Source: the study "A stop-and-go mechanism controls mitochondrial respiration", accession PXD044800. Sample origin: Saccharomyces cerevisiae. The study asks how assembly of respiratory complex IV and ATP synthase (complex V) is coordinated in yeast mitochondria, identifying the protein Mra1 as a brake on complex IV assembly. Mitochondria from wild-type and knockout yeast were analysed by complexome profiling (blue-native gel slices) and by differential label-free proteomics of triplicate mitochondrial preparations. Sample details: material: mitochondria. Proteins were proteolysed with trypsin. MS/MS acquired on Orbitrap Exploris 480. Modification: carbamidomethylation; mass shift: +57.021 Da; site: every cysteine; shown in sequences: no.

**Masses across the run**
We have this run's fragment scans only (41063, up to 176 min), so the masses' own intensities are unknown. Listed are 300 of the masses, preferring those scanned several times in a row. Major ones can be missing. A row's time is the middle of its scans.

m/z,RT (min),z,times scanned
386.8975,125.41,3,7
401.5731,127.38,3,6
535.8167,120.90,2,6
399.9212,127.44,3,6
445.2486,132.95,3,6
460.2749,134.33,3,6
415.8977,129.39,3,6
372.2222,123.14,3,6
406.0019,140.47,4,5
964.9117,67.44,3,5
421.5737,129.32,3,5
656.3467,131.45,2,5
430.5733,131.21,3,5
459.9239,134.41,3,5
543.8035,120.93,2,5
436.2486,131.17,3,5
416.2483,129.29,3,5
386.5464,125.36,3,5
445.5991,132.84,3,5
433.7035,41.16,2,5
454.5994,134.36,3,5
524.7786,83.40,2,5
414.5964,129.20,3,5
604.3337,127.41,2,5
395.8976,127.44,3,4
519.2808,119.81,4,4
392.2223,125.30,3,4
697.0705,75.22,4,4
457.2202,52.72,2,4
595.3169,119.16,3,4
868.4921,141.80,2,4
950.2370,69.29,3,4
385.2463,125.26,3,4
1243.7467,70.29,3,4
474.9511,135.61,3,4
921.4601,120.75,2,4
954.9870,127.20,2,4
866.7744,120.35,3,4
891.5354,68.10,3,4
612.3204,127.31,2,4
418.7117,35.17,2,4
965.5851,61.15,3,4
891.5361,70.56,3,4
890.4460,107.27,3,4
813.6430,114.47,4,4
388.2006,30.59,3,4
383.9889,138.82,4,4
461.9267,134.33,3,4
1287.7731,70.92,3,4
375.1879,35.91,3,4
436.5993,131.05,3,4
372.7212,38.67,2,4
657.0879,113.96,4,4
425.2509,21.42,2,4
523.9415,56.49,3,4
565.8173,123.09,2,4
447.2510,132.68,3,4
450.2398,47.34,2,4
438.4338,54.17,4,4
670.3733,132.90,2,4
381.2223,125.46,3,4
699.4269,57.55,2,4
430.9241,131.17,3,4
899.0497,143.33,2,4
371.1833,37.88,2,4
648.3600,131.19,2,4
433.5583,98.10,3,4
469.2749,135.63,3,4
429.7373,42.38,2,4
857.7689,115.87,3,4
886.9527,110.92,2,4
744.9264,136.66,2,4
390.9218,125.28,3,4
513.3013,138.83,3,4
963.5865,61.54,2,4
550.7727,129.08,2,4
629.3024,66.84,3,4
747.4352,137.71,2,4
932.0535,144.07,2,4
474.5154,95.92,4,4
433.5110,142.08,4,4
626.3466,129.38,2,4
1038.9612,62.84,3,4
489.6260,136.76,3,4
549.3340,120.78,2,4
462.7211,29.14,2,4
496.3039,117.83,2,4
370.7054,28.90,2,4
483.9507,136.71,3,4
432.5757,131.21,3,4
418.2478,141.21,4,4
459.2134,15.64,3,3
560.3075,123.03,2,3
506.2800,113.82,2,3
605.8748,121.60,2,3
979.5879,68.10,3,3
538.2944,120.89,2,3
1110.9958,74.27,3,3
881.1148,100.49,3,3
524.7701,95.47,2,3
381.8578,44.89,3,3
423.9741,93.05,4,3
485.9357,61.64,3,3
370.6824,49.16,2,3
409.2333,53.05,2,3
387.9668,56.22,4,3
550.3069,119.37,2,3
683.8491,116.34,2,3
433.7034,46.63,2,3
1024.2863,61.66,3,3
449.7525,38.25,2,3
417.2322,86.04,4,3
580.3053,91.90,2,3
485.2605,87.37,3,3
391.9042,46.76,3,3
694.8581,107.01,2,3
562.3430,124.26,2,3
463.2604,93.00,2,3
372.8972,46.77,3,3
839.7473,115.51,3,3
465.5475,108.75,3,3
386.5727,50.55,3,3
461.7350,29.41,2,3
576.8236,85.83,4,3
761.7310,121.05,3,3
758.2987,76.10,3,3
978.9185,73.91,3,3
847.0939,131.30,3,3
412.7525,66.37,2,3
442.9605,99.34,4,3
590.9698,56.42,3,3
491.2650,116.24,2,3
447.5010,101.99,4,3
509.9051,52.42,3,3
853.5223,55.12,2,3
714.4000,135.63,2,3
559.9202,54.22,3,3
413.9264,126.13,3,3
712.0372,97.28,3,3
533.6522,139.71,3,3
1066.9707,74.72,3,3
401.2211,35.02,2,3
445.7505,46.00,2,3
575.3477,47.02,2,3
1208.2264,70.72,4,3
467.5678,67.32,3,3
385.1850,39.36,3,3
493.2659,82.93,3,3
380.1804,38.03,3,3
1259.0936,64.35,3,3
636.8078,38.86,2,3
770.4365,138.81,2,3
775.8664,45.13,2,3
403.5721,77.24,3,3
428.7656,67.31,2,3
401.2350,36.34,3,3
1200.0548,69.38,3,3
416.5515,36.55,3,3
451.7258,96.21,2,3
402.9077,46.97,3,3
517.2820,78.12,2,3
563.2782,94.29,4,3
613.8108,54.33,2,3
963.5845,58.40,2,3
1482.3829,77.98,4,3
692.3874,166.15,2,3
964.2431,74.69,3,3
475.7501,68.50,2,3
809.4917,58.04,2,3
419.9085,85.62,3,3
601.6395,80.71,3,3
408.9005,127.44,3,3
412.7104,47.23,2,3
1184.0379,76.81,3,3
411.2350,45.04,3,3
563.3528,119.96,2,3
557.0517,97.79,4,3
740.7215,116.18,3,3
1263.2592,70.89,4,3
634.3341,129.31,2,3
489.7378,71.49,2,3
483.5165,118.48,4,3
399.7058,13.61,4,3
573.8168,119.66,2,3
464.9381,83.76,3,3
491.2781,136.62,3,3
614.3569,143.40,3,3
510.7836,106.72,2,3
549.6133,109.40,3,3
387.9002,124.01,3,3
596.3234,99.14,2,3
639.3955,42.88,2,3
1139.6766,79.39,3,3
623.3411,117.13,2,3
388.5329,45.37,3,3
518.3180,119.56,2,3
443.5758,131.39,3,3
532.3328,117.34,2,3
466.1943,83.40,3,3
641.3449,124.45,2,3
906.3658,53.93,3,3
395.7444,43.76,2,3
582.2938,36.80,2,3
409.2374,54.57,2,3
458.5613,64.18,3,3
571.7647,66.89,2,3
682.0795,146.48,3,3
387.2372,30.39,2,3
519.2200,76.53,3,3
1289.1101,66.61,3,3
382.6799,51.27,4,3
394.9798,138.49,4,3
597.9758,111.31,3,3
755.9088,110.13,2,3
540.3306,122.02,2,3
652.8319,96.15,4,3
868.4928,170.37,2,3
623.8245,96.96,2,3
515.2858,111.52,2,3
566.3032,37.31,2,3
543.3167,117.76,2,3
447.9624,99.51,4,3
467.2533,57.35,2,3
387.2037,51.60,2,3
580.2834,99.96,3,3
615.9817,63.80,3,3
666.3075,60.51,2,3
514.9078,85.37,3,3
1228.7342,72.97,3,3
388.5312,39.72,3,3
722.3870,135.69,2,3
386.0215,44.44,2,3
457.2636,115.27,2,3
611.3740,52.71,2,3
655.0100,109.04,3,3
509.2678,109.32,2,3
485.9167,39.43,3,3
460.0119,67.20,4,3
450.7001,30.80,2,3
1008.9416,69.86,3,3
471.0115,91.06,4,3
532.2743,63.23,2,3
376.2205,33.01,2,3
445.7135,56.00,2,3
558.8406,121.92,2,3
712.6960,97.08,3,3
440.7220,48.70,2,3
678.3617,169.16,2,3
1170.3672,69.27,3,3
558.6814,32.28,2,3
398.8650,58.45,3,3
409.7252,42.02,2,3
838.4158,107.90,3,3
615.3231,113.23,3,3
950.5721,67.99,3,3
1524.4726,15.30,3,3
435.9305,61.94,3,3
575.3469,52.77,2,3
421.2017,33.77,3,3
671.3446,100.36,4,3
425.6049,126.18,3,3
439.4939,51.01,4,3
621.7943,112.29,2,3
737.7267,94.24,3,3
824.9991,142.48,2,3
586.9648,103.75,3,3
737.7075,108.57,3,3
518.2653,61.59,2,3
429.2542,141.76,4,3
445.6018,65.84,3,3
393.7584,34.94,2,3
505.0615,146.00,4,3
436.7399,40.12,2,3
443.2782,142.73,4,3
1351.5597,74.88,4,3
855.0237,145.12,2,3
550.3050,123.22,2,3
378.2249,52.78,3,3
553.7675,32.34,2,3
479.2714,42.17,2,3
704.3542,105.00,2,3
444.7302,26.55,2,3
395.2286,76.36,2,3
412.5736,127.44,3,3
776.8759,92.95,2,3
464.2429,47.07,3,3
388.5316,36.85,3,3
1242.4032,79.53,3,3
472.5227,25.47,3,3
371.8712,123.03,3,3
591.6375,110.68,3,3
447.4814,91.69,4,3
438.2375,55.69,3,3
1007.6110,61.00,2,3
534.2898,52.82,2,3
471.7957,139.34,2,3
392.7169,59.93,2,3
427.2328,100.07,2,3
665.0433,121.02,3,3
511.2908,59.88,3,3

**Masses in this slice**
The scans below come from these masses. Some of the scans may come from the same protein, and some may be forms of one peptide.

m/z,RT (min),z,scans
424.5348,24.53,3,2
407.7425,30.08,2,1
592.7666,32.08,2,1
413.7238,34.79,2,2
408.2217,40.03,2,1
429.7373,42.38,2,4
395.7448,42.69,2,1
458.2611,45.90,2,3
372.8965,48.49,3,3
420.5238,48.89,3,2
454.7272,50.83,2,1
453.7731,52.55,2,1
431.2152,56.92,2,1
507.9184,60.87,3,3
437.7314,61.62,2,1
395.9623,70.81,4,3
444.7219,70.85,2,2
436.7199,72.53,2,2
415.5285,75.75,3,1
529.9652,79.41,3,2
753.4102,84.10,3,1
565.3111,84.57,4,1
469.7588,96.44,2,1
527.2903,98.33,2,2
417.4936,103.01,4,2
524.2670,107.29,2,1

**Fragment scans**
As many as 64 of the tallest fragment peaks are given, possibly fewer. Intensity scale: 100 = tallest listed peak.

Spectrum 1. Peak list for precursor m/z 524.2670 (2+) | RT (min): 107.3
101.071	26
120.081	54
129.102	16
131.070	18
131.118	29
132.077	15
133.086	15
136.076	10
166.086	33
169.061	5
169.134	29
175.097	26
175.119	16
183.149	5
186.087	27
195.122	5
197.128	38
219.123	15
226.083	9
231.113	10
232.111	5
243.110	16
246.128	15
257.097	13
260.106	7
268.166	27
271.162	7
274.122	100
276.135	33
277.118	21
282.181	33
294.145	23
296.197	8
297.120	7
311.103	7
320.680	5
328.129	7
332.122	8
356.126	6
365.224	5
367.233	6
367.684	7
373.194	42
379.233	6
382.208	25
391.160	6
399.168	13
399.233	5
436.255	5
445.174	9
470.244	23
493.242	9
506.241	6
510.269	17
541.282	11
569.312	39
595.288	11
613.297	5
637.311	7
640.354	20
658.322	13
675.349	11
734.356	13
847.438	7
Peptide candidates:
#1 LCVPVANQF	firm, 99%
Protein: Cytochrome b-c1 complex subunit 7, mitochondrial (QCR7, P00128)
Peak annotations: 166.086 -> y1, 294.145 -> y2, 675.349 -> y6, 274.122 -> b2, 373.194 -> b3, 470.244 -> b4, 569.312 -> b5, 640.354 -> b6, 276.135 -> y2-H2O, 277.118 -> y2-NH3, 391.160 -> y3-NH3, 658.322 -> y6-NH3, 246.128 -> a2, 268.166 -> internal PVA, 296.197 -> internal VPV, 367.233 -> internal VPVA, 382.208 -> internal PVAN, 510.269 -> internal PVANQ, 101.071 -> Imm-Q, 120.081 -> Imm-F

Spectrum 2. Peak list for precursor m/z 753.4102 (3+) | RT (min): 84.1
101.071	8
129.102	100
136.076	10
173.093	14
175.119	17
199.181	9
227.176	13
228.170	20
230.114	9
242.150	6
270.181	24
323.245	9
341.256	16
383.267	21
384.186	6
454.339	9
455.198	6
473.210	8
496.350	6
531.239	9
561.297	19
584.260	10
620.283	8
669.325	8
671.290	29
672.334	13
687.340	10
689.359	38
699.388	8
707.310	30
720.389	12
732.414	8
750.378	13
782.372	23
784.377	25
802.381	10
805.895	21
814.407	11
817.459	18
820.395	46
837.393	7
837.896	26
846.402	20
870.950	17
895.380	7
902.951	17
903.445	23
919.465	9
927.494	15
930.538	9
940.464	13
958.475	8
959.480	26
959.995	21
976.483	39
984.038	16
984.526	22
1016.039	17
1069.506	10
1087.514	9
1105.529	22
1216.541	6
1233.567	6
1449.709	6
Peptide candidates:
#1 VKLLIQNQDEM[Oxidation]LKQGTLDR	firm, 99%
Protein: ADP,ATP carrier protein 2 (PET9, P18239)
Peak annotations: 175.119 -> y1, 561.297 -> y5, 689.359 -> y6, 817.459 -> y7, 930.538 -> y8, 1449.709 -> y12, 782.372 -> y13^2, 846.402 -> y14^2, 902.951 -> y15^2, 959.480 -> y16^2, 1016.039 -> y17^2, 720.389 -> y18^3, 228.170 -> b2, 341.256 -> b3, 454.339 -> b4, 672.334 -> y6-NH3, 750.378 -> y13-CH4SO^2, 814.407 -> y14-CH4SO^2, 837.393 -> y14-H2O^2, 837.896 -> y14-NH3^2, 870.950 -> y15-CH4SO^2, 927.494 -> y16-CH4SO^2, 984.038 -> y17-CH4SO^2, 323.245 -> b3-H2O, 101.071 -> Imm-Q, 903.445 -> y15^2 isotope

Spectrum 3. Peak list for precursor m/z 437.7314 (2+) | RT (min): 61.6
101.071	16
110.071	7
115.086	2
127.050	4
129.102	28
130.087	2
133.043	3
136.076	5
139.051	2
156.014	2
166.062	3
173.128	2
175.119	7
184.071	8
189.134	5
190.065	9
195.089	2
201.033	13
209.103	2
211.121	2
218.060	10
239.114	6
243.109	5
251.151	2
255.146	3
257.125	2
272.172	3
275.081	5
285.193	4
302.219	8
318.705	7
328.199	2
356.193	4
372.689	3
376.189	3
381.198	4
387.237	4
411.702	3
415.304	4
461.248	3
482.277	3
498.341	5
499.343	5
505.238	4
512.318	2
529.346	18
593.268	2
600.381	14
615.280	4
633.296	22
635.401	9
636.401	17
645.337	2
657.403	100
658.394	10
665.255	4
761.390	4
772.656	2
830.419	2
Peptide candidates:
#1 GCGANILR[Methyl]	good, 90%
Protein: ADP,ATP carrier protein 2 (PET9, P18239) (or a close relative)
Peak annotations: 189.134 -> y1, 302.219 -> y2, 415.304 -> y3, 529.346 -> y4, 600.381 -> y5, 657.403 -> y6, 218.060 -> b2, 275.081 -> b3, 285.193 -> y2-NH3, 512.318 -> y4-NH3, 190.065 -> a2, 243.109 -> internal GAN, 356.193 -> internal GANI, 133.043 -> Imm-C(cam)

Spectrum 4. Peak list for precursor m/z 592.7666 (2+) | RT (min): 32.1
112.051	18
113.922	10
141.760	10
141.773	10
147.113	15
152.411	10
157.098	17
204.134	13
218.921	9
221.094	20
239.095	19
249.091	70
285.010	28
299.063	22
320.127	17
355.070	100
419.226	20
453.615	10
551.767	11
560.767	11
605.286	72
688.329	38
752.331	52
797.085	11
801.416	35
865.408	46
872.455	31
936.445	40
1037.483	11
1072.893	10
Peptide candidates:
#1 M[Oxidation]TALM[Oxidation]GESGAGK	firm, 99%
Protein: ATP-dependent permease PDR12 (PDR12, Q02785) (or a close relative)
Peak annotations: 147.113 -> y1, 204.134 -> y2, 419.226 -> y5, 605.286 -> y7, 752.331 -> y8, 865.408 -> y9, 936.445 -> y10, 1037.483 -> y11, 249.091 -> b2, 320.127 -> b3, 688.329 -> y8-CH4SO, 801.416 -> y9-CH4SO, 221.094 -> a2, 560.767 -> precursor-CH4SO^2

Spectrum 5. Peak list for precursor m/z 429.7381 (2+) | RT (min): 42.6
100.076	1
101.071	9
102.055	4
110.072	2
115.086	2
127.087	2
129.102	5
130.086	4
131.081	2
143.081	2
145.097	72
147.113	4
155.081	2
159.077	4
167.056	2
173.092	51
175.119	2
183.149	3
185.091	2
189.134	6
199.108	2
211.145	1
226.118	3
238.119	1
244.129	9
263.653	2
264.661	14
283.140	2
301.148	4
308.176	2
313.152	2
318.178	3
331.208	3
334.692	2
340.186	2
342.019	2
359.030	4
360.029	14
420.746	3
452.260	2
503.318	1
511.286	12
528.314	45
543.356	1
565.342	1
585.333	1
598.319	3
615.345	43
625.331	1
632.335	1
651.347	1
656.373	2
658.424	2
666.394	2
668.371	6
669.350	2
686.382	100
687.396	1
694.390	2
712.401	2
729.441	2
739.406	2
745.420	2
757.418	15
Peptide candidates:
#1 TAASPIE[Methyl]R	fair, 75%
#2 TAASPIER[Methyl]	speculative, 15%
Protein: ADP,ATP carrier protein 2 (PET9, P18239) (or a close relative)
Peak annotations, taking the likeliest candidate: 175.119 -> y1, 318.178 -> y2, 528.314 -> y4, 264.661 -> y4^2, 615.345 -> y5, 308.176 -> y5^2, 686.382 -> y6, 757.418 -> y7, 173.092 -> b2, 244.129 -> b3, 301.148 -> y2-NH3, 511.286 -> y4-NH3, 598.319 -> y5-NH3, 668.371 -> y6-H2O, 669.350 -> y6-NH3, 334.692 -> y6-H2O^2, 739.406 -> y7-H2O, 155.081 -> b2-H2O, 226.118 -> b3-H2O, 313.152 -> b4-H2O, 145.097 -> a2, 115.086 -> internal AA-CO, 131.081 -> internal AS-CO, 143.081 -> internal AA, 159.077 -> internal AS, 183.149 -> internal PI-CO, 185.091 -> internal SP, 211.145 -> internal PI

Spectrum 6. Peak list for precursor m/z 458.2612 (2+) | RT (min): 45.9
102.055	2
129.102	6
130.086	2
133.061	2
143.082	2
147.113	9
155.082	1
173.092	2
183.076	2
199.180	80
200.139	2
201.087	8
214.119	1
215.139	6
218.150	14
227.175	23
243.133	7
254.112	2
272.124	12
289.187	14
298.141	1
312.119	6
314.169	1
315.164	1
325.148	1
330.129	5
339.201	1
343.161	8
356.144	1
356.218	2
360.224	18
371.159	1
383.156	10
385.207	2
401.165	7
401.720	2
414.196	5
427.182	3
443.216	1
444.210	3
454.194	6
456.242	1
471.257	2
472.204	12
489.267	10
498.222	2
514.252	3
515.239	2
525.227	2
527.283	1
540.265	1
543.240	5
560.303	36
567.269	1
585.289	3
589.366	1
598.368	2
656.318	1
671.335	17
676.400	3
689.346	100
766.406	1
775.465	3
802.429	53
Peptide candidates:
#1 ILEAEAAAK	firm, 99%
Protein: Cytochrome b-c1 complex subunit 7, mitochondrial (QCR7, P00128)
Peak annotations: 147.113 -> y1, 218.150 -> y2, 289.187 -> y3, 360.224 -> y4, 489.267 -> y5, 560.303 -> y6, 689.346 -> y7, 802.429 -> y8, 401.720 -> y8^2, 227.175 -> b2, 356.218 -> b3, 129.102 -> y1-H2O, 130.086 -> y1-NH3, 200.139 -> y2-H2O, 471.257 -> y5-H2O, 671.335 -> y7-H2O, 199.180 -> a2, 143.082 -> internal AA, 173.092 -> internal EA-CO, 183.076 -> internal EA-H2O, 201.087 -> internal EA, 214.119 -> internal AAA, 215.139 -> internal LE-CO, 243.133 -> internal LE, 254.112 -> internal AEA-H2O, 272.124 -> internal AEA, 312.119 -> internal EAE-H2O, 314.169 -> internal LEA, 330.129 -> internal EAE, 343.161 -> internal AEAA, 401.165 -> internal EAEA, 443.216 -> internal LEAE, 102.055 -> Imm-E

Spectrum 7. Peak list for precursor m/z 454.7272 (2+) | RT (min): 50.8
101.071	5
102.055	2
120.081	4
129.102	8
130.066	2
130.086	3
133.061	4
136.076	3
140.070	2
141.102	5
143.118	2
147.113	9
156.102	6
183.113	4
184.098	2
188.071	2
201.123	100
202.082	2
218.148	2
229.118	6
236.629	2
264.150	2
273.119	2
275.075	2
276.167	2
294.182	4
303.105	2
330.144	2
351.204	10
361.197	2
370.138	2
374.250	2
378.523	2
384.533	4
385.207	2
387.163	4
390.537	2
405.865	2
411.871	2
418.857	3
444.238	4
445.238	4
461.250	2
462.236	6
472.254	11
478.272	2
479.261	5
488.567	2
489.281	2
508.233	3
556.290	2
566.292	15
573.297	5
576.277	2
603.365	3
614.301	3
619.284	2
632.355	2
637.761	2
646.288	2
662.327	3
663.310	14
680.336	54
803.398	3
Peptide candidates:
#1 DINSQGFK	firm, 99%
Protein: Dolichol-phosphate mannosyltransferase (DPM1, P14020)
Peak annotations: 147.113 -> y1, 294.182 -> y2, 351.204 -> y3, 479.261 -> y4, 566.292 -> y5, 680.336 -> y6, 229.118 -> b2, 129.102 -> y1-H2O, 130.086 -> y1-NH3, 461.250 -> y4-H2O, 462.236 -> y4-NH3, 662.327 -> y6-H2O, 663.310 -> y6-NH3, 201.123 -> a2, 202.082 -> internal NS, 273.119 -> internal SQG, 330.144 -> internal NSQ, 387.163 -> internal NSQG, 101.071 -> Imm-Q, 120.081 -> Imm-F

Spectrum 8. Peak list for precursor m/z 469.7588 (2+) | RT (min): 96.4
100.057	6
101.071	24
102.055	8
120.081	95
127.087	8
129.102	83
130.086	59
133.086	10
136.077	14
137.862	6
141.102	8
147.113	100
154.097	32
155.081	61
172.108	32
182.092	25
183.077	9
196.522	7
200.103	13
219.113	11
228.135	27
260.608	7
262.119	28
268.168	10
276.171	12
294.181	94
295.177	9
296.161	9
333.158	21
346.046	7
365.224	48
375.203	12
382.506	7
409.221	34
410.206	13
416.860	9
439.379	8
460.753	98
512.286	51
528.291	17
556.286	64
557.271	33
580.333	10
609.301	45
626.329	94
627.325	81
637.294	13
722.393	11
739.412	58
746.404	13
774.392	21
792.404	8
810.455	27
Peptide candidates:
#1 QALNFAFK	firm, 99%
Protein: ADP,ATP carrier protein 2 (PET9, P18239) (or a close relative)
Peak annotations: 147.113 -> y1, 294.181 -> y2, 512.286 -> y4, 626.329 -> y5, 739.412 -> y6, 810.455 -> y7, 200.103 -> b2, 792.404 -> b7, 129.102 -> y1-H2O, 130.086 -> y1-NH3, 276.171 -> y2-H2O, 609.301 -> y5-NH3, 722.393 -> y6-NH3, 182.092 -> b2-H2O, 183.077 -> b2-NH3, 295.177 -> b3-H2O, 296.161 -> b3-NH3, 409.221 -> b4-H2O, 410.206 -> b4-NH3, 556.286 -> b5-H2O, 557.271 -> b5-NH3, 627.325 -> b6-H2O, 774.392 -> b7-H2O, 101.071 -> a1, 172.108 -> a2, 460.753 -> precursor-H2O^2, 219.113 -> internal FA, 228.135 -> internal LN, 262.119 -> internal NF, 333.158 -> internal NFA, 375.203 -> internal LNF, 120.081 -> Imm-F

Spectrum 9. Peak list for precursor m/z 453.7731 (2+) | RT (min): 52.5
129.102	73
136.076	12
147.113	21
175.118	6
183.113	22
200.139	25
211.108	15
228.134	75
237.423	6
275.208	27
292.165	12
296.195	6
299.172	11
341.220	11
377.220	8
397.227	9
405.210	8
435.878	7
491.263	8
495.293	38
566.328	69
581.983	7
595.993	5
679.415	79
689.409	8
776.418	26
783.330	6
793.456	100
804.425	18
Peptide candidates:
#1 INLAGYKK	firm, 99%
Protein: Cytochrome b-c1 complex subunit 7, mitochondrial (QCR7, P00128)
Peak annotations: 147.113 -> y1, 275.208 -> y2, 495.293 -> y4, 566.328 -> y5, 679.415 -> y6, 793.456 -> y7, 397.227 -> y7^2, 228.134 -> b2, 341.220 -> b3, 129.102 -> y1-H2O, 211.108 -> b2-NH3, 200.139 -> a2, 292.165 -> internal YK, 299.172 -> internal NLA, 136.076 -> Imm-Y

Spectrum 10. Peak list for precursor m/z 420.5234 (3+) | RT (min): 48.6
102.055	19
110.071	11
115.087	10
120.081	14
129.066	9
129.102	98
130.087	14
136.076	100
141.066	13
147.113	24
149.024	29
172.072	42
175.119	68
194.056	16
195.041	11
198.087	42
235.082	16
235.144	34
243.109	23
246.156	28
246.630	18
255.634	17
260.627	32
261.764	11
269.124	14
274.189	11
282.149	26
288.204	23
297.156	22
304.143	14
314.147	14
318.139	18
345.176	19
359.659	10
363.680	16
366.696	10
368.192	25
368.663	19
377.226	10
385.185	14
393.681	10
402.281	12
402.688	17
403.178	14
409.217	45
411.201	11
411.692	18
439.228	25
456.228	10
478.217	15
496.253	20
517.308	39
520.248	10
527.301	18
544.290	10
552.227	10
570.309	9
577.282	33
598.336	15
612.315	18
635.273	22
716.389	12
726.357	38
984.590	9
Peptide candidates:
#1 RLPEDESYAR and an aluminium ion in place of three protons (+23.958 Da), position not fixed by the fragments	good, 90%
Protein: Cytochrome b-c1 complex subunit 7, mitochondrial (QCR7, P00128)
Peak annotations: 175.119 -> y1, 246.156 -> y2, 409.217 -> y3, 496.253 -> y4, 552.227 -> y9^2, 520.248 -> b4, 260.627 -> b4^2, 635.273 -> b5, 318.139 -> b5^2, 304.143 -> y5-H2O^2, 102.055 -> Imm-E, 136.076 -> Imm-Y

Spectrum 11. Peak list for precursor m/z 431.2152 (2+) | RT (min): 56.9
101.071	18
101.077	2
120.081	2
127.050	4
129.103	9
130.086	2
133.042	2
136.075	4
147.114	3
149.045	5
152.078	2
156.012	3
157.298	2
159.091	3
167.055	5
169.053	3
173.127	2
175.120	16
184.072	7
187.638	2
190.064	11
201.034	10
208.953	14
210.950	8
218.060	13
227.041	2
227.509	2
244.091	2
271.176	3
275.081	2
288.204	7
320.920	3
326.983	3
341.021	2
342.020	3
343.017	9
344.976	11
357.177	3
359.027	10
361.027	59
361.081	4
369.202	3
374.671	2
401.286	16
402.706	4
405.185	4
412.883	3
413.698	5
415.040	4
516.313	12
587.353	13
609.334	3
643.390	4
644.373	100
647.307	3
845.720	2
Against scan 3, the neutral mass is about 13.03 Da lighter. Shared peaks include scan 3's b2 and b3. Moved by the same mass: that scan's y4 to 516.313, y5 to 587.353, y6 to 644.373.
Peptide candidates:
#1 GCGAN[Deamidated]ILR	firm, 99%
Protein: ADP,ATP carrier protein 2 (PET9, P18239) (or a close relative)
Peak annotations: 175.120 -> y1, 288.204 -> y2, 401.286 -> y3, 516.313 -> y4, 587.353 -> y5, 644.373 -> y6, 402.706 -> y7^2, 218.060 -> b2, 275.081 -> b3, 271.176 -> y2-NH3, 190.064 -> a2, 244.091 -> internal GAN[Deamidated], 357.177 -> internal GAN[Deamidated]I, 133.042 -> Imm-C(cam)

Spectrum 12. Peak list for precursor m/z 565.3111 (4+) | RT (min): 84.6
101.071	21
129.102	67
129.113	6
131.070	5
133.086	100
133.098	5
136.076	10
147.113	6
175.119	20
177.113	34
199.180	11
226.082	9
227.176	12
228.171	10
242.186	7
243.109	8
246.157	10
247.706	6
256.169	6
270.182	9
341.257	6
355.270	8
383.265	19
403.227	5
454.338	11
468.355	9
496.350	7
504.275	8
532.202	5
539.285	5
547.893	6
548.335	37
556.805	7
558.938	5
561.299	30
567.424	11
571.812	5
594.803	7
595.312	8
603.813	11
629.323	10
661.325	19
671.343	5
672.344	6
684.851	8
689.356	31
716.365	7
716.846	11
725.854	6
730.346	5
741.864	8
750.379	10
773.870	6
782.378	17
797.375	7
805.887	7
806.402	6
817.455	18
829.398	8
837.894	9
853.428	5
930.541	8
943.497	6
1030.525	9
Same neutral mass as scan 2, in a different charge state and at about the same time. Shared peaks include scan 2's b3, b4, y1, y5, y6, y7, y8 and y13^2.
Peptide candidates:
#1 VKLLIQNQDEM[Oxidation]LKQGTLDR	firm, 99%
Protein: ADP,ATP carrier protein 2 (PET9, P18239)
Peak annotations: 175.119 -> y1, 403.227 -> y3, 504.275 -> y4, 561.299 -> y5, 689.356 -> y6, 817.455 -> y7, 930.541 -> y8, 539.285 -> y9^2, 603.813 -> y10^2, 661.325 -> y11^2, 782.378 -> y13^2, 228.171 -> b2, 341.257 -> b3, 454.338 -> b4, 567.424 -> b5, 671.343 -> y6-H2O, 672.344 -> y6-NH3, 571.812 -> y10-CH4SO^2, 594.803 -> y10-H2O^2, 629.323 -> y11-CH4SO^2, 716.846 -> y12-NH3^2, 750.379 -> y13-CH4SO^2, 773.870 -> y13-NH3^2, 837.894 -> y14-NH3^2, 355.270 -> internal KLL, 468.355 -> internal KLLI, 101.071 -> Imm-Q, 129.113 -> Imm-R

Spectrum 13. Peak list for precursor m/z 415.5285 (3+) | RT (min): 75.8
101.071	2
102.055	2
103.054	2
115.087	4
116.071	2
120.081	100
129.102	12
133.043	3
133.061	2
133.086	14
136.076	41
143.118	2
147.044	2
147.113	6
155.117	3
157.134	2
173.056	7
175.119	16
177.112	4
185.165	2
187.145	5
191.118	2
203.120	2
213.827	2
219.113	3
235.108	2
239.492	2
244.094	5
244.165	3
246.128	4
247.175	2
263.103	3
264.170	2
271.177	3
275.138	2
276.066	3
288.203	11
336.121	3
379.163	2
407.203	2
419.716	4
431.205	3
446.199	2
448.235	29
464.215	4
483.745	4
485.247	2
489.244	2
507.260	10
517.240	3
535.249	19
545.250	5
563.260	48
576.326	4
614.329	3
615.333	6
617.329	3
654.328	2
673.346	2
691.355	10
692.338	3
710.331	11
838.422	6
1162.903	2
Peptide candidates:
#1 KYDGAFDCLR	firm, 99%
Protein: ADP,ATP carrier protein 2 (PET9, P18239)
Peak annotations: 175.119 -> y1, 288.203 -> y2, 448.235 -> y3, 563.260 -> y4, 710.331 -> y5, 464.215 -> b4, 535.249 -> b5, 271.177 -> y2-NH3, 431.205 -> y3-NH3, 545.250 -> y4-H2O, 275.138 -> b2-NH3, 446.199 -> b4-H2O, 517.240 -> b5-H2O, 264.170 -> a2, 507.260 -> a5, 173.056 -> internal DG, 191.118 -> internal AF-CO, 219.113 -> internal AF, 235.108 -> internal FD-CO, 244.094 -> internal DGA, 263.103 -> internal FD, 276.066 -> internal DC, 336.121 -> internal YDG, 120.081 -> Imm-F, 133.043 -> Imm-C(cam), 136.076 -> Imm-Y

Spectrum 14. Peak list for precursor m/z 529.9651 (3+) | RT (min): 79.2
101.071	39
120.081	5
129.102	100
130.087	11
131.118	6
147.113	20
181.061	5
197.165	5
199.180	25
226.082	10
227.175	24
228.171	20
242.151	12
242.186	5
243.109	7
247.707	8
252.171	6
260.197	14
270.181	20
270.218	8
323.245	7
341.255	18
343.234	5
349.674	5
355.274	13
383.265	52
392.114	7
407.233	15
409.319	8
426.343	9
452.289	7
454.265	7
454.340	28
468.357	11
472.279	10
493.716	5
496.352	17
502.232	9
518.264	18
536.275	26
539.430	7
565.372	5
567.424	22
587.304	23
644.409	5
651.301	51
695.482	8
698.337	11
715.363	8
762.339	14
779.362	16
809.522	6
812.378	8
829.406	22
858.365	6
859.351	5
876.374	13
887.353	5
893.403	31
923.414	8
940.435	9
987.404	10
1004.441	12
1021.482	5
Peptide candidates:
#1 VKLLIQNQDEM[Oxidation]LK	tentative, 50%
#2 VKILIQNQDEM[Oxidation]IK	tentative, 50%
Protein: ADP,ATP carrier protein 2 (PET9, P18239) (or a close relative)
Peak annotations, taking the likeliest candidate: 147.113 -> y1, 260.197 -> y2, 407.233 -> y3, 536.275 -> y4, 651.301 -> y5, 779.362 -> y6, 893.403 -> y7, 228.171 -> b2, 341.255 -> b3, 454.340 -> b4, 567.424 -> b5, 695.482 -> b6, 809.522 -> b7, 129.102 -> y1-H2O, 130.087 -> y1-NH3, 242.186 -> y2-H2O, 343.234 -> y3-CH4SO, 472.279 -> y4-CH4SO, 518.264 -> y4-H2O, 587.304 -> y5-CH4SO, 715.363 -> y6-CH4SO, 762.339 -> y6-NH3, 829.406 -> y7-CH4SO, 876.374 -> y7-NH3, 1004.441 -> y8-NH3, 502.232 -> y8-H2O^2, 323.245 -> b3-H2O, 426.343 -> a4, 539.430 -> a5, 392.114 -> internal DEM[Oxidation], 468.357 -> internal KLLI, 101.071 -> Imm-Q

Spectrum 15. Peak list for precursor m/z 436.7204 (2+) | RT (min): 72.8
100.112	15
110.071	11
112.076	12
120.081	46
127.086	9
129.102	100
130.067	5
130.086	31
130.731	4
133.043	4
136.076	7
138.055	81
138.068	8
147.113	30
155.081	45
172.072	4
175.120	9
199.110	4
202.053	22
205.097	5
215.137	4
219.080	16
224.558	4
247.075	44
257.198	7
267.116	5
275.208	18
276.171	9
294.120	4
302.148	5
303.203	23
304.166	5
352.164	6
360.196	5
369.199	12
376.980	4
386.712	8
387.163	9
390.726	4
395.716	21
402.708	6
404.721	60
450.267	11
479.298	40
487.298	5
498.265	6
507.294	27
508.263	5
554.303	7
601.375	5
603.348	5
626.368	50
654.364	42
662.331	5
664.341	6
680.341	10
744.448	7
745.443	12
Peptide candidates:
#1 AM[Oxidation]FGFK[Formyl]K	tentative, 45%
#2 [Formyl]-AM[Oxidation]FGFKK	speculative, 35%
Protein: ADP,ATP carrier protein 2 (PET9, P18239)
Peak annotations, taking the likeliest candidate: 147.113 -> y1, 303.203 -> y2, 450.267 -> y3, 507.294 -> y4, 654.364 -> y5, 219.080 -> b2, 129.102 -> y1-H2O, 130.086 -> y1-NH3, 155.081 -> b2-CH4SO, 302.148 -> b3-CH4SO, 662.331 -> b6-CH4SO, 404.721 -> precursor-CH4SO^2, 352.164 -> internal FGF, 120.081 -> Imm-F

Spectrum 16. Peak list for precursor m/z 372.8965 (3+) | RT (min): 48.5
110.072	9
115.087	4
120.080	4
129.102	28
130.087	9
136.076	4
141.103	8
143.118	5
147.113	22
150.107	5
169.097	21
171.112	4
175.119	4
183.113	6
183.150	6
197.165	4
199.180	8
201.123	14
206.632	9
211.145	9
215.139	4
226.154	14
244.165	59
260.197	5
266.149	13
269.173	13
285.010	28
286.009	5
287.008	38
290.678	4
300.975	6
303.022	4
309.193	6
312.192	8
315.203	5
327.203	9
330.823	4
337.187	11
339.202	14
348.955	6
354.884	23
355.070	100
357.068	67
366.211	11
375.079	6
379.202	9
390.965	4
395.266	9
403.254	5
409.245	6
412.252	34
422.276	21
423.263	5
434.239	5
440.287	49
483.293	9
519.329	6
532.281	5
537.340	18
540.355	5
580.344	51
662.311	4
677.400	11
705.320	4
Peptide candidates:
#1 KTPLPPAPAPK	firm, 99%
Protein: ADP,ATP carrier protein 2 (PET9, P18239)
Peak annotations: 147.113 -> y1, 244.165 -> y2, 315.203 -> y3, 412.252 -> y4, 206.632 -> y4^2, 483.293 -> y5, 580.344 -> y6, 290.678 -> y6^2, 677.400 -> y7, 339.202 -> y7^2, 327.203 -> b3, 440.287 -> b4, 537.340 -> b5, 269.173 -> b5^2, 129.102 -> y1-H2O, 130.087 -> y1-NH3, 226.154 -> y2-H2O, 309.193 -> b3-H2O, 422.276 -> b4-H2O, 423.263 -> b4-NH3, 519.329 -> b5-H2O, 266.149 -> internal PPA, 312.192 -> internal TPL, 337.187 -> internal PAPA, 409.245 -> internal TPLP, 434.239 -> internal PPAPA

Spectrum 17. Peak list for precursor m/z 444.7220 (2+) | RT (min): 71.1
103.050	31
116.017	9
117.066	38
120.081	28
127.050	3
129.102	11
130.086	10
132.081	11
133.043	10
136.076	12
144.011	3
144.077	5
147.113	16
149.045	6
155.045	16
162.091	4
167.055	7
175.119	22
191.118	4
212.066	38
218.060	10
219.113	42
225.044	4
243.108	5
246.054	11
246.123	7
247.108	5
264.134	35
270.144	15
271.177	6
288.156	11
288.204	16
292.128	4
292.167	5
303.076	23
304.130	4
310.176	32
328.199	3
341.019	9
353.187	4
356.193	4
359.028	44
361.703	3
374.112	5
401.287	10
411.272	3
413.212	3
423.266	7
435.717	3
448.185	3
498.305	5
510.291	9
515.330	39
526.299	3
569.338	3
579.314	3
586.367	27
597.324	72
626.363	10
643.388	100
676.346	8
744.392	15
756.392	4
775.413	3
Relative to scan 11, this peptide measures about 27.01 Da heavier. Shared peaks include that scan's y1, y2 and y3.
Peptide candidates:
#1 [Formyl]-GCGANILR	good, 90%
Protein: ADP,ATP carrier protein 2 (PET9, P18239) (or a close relative)
Peak annotations: 175.119 -> y1, 288.204 -> y2, 401.287 -> y3, 515.330 -> y4, 586.367 -> y5, 643.388 -> y6, 246.054 -> b2, 303.076 -> b3, 374.112 -> b4, 271.177 -> y2-NH3, 498.305 -> y4-NH3, 569.338 -> y5-NH3, 626.363 -> y6-NH3, 218.060 -> a2, 435.717 -> precursor-H2O^2, 243.108 -> internal GAN, 356.193 -> internal GANI, 133.043 -> Imm-C(cam)

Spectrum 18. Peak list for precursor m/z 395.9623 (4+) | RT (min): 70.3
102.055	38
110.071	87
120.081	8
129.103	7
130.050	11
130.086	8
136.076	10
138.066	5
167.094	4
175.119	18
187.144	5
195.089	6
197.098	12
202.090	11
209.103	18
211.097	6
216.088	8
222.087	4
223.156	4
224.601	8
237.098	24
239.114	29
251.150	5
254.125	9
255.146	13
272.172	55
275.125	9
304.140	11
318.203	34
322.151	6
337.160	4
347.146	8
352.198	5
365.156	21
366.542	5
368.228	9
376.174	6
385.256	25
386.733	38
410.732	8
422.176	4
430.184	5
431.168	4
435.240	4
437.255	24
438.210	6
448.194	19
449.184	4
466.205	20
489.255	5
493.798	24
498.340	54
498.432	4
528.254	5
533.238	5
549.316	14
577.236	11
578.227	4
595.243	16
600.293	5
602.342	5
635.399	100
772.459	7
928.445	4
Peptide candidates:
#1 [Formyl]-AHQTELTHHLLPR	good, 85%
Protein: Cytochrome b-c1 complex subunit 7, mitochondrial (QCR7, P00128)
Peak annotations: 175.119 -> y1, 272.172 -> y2, 385.256 -> y3, 498.340 -> y4, 635.399 -> y5, 318.203 -> y5^2, 772.459 -> y6, 386.733 -> y6^2, 437.255 -> y7^2, 493.798 -> y8^2, 237.098 -> b2, 365.156 -> b3, 466.205 -> b4, 595.243 -> b5, 255.146 -> y2-NH3, 368.228 -> y3-NH3, 549.316 -> y9-H2O^2, 347.146 -> b3-H2O, 448.194 -> b4-H2O, 224.601 -> b4-H2O^2, 577.236 -> b5-H2O, 209.103 -> a2, 337.160 -> a3, 438.210 -> a4, 223.156 -> internal HL-CO, 239.114 -> internal TH, 251.150 -> internal HL, 275.125 -> internal HH, 352.198 -> internal LTH, 376.174 -> internal THH, 489.255 -> internal LTHH, 102.055 -> Imm-E, 110.071 -> Imm-H

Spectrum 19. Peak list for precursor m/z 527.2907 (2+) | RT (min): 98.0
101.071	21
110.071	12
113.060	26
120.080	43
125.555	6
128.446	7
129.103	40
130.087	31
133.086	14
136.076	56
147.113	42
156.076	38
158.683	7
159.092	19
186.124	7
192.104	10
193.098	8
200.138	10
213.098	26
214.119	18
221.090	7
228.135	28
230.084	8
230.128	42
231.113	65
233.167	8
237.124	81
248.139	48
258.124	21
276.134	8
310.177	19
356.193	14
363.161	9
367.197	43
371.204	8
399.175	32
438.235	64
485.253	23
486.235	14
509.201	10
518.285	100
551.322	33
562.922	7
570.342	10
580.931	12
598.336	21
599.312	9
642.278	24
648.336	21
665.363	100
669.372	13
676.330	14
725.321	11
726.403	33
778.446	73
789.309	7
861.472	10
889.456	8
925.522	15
Peptide candidates:
#1 QFINLAGYK	firm, 99%
Protein: Cytochrome b-c1 complex subunit 7, mitochondrial (QCR7, P00128)
Peak annotations: 147.113 -> y1, 310.177 -> y2, 367.197 -> y3, 438.235 -> y4, 551.322 -> y5, 665.363 -> y6, 778.446 -> y7, 925.522 -> y8, 276.134 -> b2, 129.103 -> y1-H2O, 130.087 -> y1-NH3, 648.336 -> y6-NH3, 258.124 -> b2-H2O, 371.204 -> b3-H2O, 485.253 -> b4-H2O, 486.235 -> b4-NH3, 598.336 -> b5-H2O, 599.312 -> b5-NH3, 669.372 -> b6-H2O, 726.403 -> b7-H2O, 889.456 -> b8-H2O, 101.071 -> a1, 248.139 -> a2, 518.285 -> precursor-H2O^2, 200.138 -> internal IN-CO, 228.135 -> internal IN, 356.193 -> internal NLAG, 120.080 -> Imm-F, 136.076 -> Imm-Y

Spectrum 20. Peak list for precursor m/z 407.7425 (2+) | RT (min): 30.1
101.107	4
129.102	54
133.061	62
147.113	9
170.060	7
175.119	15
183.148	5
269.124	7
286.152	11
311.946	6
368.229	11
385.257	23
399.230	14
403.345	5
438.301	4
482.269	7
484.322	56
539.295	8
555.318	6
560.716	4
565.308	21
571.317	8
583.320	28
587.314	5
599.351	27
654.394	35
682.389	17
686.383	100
Peptide candidates:
#1 KSDVPLR	firm, 99%
Protein: ATP-dependent permease PDR12 (PDR12, Q02785)
Peak annotations: 175.119 -> y1, 385.257 -> y3, 484.322 -> y4, 599.351 -> y5, 686.383 -> y6, 368.229 -> y3-NH3, 101.107 -> a1, 399.230 -> precursor-NH3^2

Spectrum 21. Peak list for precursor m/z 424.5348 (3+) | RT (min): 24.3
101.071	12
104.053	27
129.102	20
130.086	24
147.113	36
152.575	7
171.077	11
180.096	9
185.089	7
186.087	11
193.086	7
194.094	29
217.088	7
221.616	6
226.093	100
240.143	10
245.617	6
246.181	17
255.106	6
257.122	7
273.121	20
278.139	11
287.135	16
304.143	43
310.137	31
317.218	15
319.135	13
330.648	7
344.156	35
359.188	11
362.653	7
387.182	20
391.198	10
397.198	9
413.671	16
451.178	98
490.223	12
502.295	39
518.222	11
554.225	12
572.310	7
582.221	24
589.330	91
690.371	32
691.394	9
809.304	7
Peptide candidates:
#1 RM[Oxidation]M[Oxidation]MTSGQAVK	good, 95%
Protein: ADP,ATP carrier protein 2 (PET9, P18239) (or a close relative)
Peak annotations: 147.113 -> y1, 246.181 -> y2, 317.218 -> y3, 502.295 -> y5, 589.330 -> y6, 690.371 -> y7, 304.143 -> b2, 152.575 -> b2^2, 451.178 -> b3, 226.093 -> b3^2, 582.221 -> b4, 129.102 -> y1-H2O, 130.086 -> y1-NH3, 240.143 -> b2-CH4SO, 387.182 -> b3-CH4SO, 217.088 -> b3-H2O^2, 518.222 -> b4-CH4SO, 809.304 -> b7-H2O, 554.225 -> a4, 186.087 -> internal GQ, 255.106 -> internal SGQ-H2O, 257.122 -> internal GQA, 273.121 -> internal SGQ, 344.156 -> internal SGQA, 101.071 -> Imm-Q, 104.053 -> Imm-M

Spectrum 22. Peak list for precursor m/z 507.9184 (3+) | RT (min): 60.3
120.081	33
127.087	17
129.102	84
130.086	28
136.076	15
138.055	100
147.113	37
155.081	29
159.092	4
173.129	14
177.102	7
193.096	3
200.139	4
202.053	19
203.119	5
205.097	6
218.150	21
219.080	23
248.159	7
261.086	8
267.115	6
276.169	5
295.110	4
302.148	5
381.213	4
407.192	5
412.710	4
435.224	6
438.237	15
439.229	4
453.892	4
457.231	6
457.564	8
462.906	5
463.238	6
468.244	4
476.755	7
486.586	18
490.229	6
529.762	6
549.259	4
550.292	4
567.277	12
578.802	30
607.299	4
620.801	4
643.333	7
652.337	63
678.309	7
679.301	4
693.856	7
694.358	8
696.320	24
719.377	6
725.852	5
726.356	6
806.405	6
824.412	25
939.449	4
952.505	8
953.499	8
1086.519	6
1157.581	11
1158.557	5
Peptide candidates:
#1 AM[Oxidation]FGFKKEEGYAK	firm, 99%
Protein: ADP,ATP carrier protein 2 (PET9, P18239)
Peak annotations: 147.113 -> y1, 218.150 -> y2, 381.213 -> y3, 438.237 -> y4, 567.277 -> y5, 696.320 -> y6, 824.412 -> y7, 412.710 -> y7^2, 952.505 -> y8, 476.755 -> y8^2, 550.292 -> y9^2, 578.802 -> y10^2, 652.337 -> y11^2, 435.224 -> y11^3, 725.852 -> y12^2, 219.080 -> b2, 129.102 -> y1-H2O, 130.086 -> y1-NH3, 200.139 -> y2-H2O, 678.309 -> y6-H2O, 806.405 -> y7-H2O, 468.244 -> y8-NH3^2, 643.333 -> y11-H2O^2, 693.856 -> y12-CH4SO^2, 155.081 -> b2-CH4SO, 302.148 -> b3-CH4SO, 486.586 -> precursor-CH4SO^3, 177.102 -> internal FG-CO, 205.097 -> internal FG, 267.115 -> internal M[Oxidation]F-CO, 276.169 -> internal FK, 295.110 -> internal M[Oxidation]F, 120.081 -> Imm-F, 136.076 -> Imm-Y, 694.358 -> y12-CH4SO^2 isotope, 726.356 -> y12^2 isotope, 953.499 -> y8 isotope

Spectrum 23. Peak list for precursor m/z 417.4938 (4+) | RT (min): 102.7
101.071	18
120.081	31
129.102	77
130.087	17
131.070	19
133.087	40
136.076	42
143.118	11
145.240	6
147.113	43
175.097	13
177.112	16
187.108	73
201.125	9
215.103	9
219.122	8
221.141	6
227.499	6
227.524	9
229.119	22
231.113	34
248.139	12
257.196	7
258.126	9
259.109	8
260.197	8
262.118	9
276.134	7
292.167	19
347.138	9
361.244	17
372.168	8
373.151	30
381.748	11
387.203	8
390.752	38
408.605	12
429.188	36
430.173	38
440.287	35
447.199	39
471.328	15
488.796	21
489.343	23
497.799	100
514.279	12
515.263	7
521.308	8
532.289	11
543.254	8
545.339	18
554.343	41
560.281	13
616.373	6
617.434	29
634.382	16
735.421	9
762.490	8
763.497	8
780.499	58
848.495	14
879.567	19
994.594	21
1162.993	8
Peptide candidates:
#1 QFNGLLDVYKKTLK	tentative, 50%
#2 QFNGLIDVYKKTLK	tentative, 50%
Protein: ADP,ATP carrier protein 2 (PET9, P18239) (or a close relative)
Peak annotations, taking the likeliest candidate: 147.113 -> y1, 260.197 -> y2, 361.244 -> y3, 489.343 -> y4, 617.434 -> y5, 780.499 -> y6, 390.752 -> y6^2, 879.567 -> y7, 440.287 -> y7^2, 994.594 -> y8, 497.799 -> y8^2, 554.343 -> y9^2, 276.134 -> b2, 447.199 -> b4, 560.281 -> b5, 129.102 -> y1-H2O, 130.087 -> y1-NH3, 471.328 -> y4-H2O, 762.490 -> y6-H2O, 381.748 -> y6-H2O^2, 488.796 -> y8-H2O^2, 545.339 -> y9-H2O^2, 258.126 -> b2-H2O, 259.109 -> b2-NH3, 372.168 -> b3-H2O, 373.151 -> b3-NH3, 429.188 -> b4-H2O, 430.173 -> b4-NH3, 543.254 -> b5-NH3, 101.071 -> a1, 248.139 -> a2, 532.289 -> a5, 187.108 -> internal DV-CO, 201.125 -> internal LD-CO, 215.103 -> internal DV, 229.119 -> internal LD, 257.196 -> internal KK, 262.118 -> internal FN, 292.167 -> internal YK, 521.308 -> internal YKKT, 120.081 -> Imm-F, 136.076 -> Imm-Y

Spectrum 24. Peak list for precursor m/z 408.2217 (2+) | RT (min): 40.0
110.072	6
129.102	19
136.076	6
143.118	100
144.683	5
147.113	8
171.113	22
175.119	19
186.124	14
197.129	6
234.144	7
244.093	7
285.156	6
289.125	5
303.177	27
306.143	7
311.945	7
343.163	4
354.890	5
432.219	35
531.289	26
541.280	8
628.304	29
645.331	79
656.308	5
Peptide candidates:
#1 GLNVEQR	firm, 99%
Protein: ATP-dependent permease PDR12 (PDR12, Q02785) (or a close relative)
Peak annotations: 175.119 -> y1, 303.177 -> y2, 432.219 -> y3, 531.289 -> y4, 645.331 -> y5, 171.113 -> b2, 285.156 -> b3, 628.304 -> y5-NH3, 143.118 -> a2, 343.163 -> internal NVE

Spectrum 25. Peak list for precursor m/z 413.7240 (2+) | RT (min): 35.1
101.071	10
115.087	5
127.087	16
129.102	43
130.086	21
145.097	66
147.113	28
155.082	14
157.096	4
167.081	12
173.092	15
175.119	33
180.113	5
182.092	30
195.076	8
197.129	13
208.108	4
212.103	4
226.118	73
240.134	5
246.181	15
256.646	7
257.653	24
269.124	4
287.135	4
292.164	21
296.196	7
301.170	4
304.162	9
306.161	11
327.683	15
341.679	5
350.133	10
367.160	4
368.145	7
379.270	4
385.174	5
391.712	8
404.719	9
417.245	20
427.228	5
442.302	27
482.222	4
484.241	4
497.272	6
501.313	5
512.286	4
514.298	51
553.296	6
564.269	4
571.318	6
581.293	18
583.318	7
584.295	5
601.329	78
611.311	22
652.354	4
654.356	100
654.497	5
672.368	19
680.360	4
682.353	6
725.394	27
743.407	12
Peptide candidates:
#1 T[Dehydrated]AASPIER	speculative, 35%
Protein: ADP,ATP carrier protein 2 (PET9, P18239) (or a close relative), if the peptide is right
Peak annotations: 175.119 -> y1, 304.162 -> y2, 417.245 -> y3, 514.298 -> y4, 257.653 -> y4^2, 601.329 -> y5, 301.170 -> y5^2, 672.368 -> y6, 743.407 -> y7, 155.082 -> b2, 226.118 -> b3, 287.135 -> y2-NH3, 497.272 -> y4-NH3, 583.318 -> y5-H2O, 292.164 -> y5-H2O^2, 654.356 -> y6-H2O, 327.683 -> y6-H2O^2, 725.394 -> y7-H2O, 208.108 -> b3-H2O, 127.087 -> a2, 404.719 -> precursor-H2O^2

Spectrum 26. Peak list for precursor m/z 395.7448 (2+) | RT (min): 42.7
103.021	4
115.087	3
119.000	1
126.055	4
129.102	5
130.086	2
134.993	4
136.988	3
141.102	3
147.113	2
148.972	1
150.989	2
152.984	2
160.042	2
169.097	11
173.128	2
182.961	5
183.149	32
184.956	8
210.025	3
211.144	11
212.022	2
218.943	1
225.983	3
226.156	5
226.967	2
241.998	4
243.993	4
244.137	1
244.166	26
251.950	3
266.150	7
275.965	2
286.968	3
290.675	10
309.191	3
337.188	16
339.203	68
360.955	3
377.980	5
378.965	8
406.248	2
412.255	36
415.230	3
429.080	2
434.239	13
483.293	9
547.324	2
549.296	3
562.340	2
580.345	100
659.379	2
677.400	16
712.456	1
Compared with scan 16, the neutral mass is about 326.19 Da lighter. Shared peaks include that scan's y1, y2, y4, y5, y6, y6^2, y7 and y7^2. Shifted by that mass: that scan's b5 to 211.144 (b2 here).
Peptide candidates:
#1 LPPAPAPK	firm, 99%
Protein: ADP,ATP carrier protein 2 (PET9, P18239)
Peak annotations: 147.113 -> y1, 244.166 -> y2, 412.255 -> y4, 483.293 -> y5, 580.345 -> y6, 290.675 -> y6^2, 677.400 -> y7, 339.203 -> y7^2, 211.144 -> b2, 547.324 -> b6, 129.102 -> y1-H2O, 130.086 -> y1-NH3, 226.156 -> y2-H2O, 183.149 -> a2, 141.102 -> internal PA-CO, 169.097 -> internal PA, 266.150 -> internal PPA, 337.188 -> internal PAPA, 434.239 -> internal PPAPA

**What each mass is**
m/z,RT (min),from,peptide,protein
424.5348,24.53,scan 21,RM[Oxidation]M[Oxidation]MTSGQAVK,PET9 (or a close relative)
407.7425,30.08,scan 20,KSDVPLR,PDR12
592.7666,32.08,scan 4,M[Oxidation]TALM[Oxidation]GESGAGK,PDR12 (or a close relative)
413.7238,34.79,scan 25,T[Dehydrated]AASPIER (only a guess),"PET9 (or a close relative), if the peptide is right"
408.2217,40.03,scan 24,GLNVEQR,PDR12 (or a close relative)
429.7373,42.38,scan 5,TAASPIE[Methyl]R (site uncertain),PET9 (or a close relative)
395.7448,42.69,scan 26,LPPAPAPK,PET9
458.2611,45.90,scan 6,ILEAEAAAK,QCR7
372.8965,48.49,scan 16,KTPLPPAPAPK,PET9
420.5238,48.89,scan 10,RLPEDESYAR + an aluminium ion in place of three protons (+23.958 Da) (site open),QCR7
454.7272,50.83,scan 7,DINSQGFK,DPM1
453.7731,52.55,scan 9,INLAGYKK,QCR7
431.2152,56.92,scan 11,GCGAN[Deamidated]ILR,PET9 (or a close relative)
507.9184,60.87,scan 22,AM[Oxidation]FGFKKEEGYAK,PET9
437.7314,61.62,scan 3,GCGANILR[Methyl],PET9 (or a close relative)
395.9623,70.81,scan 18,[Formyl]-AHQTELTHHLLPR,QCR7
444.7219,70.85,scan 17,[Formyl]-GCGANILR,PET9 (or a close relative)
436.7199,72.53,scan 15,AM[Oxidation]FGFK[Formyl]K (site uncertain),PET9
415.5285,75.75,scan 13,KYDGAFDCLR,PET9
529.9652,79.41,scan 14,VKLLIQNQDEM[Oxidation]LK (I or L uncertain),PET9 (or a close relative)
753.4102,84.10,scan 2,VKLLIQNQDEM[Oxidation]LKQGTLDR,PET9
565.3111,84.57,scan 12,VKLLIQNQDEM[Oxidation]LKQGTLDR,PET9
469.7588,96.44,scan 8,QALNFAFK,PET9 (or a close relative)
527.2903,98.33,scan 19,QFINLAGYK,QCR7
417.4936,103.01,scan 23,QFNGLLDVYKKTLK (I or L uncertain),PET9 (or a close relative)
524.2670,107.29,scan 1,LCVPVANQF,QCR7

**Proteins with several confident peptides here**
- Scans 1, 6, 9, 10, 18 and 19: 6 peptides of Cytochrome b-c1 complex subunit 7, mitochondrial (QCR7, P00128). These scans cover residues 24-40, 62-71, 78-90 and 107-115 of its 127 residues.
- Scans 2, 3, 5, 8, 11, 12, 13, 14, 15, 16, 17, 21, 22, 23 and 26: 12 peptides of ADP,ATP carrier protein 2 (PET9, P18239). These scans cover residues 8-18, 39-65, 101-108, 113-125, 169-182, 254-273 and 287-294 of its 318 residues. 6 of the peptides could also come from a close relative. Scan 25 may belong here too.
- Scans 4, 20 and 24: 3 peptides of ATP-dependent permease PDR12 (PDR12, Q02785). These scans cover residues 155-161, 873-884 and 982-988 of its 1511 residues. 2 of the peptides could also come from a close relative.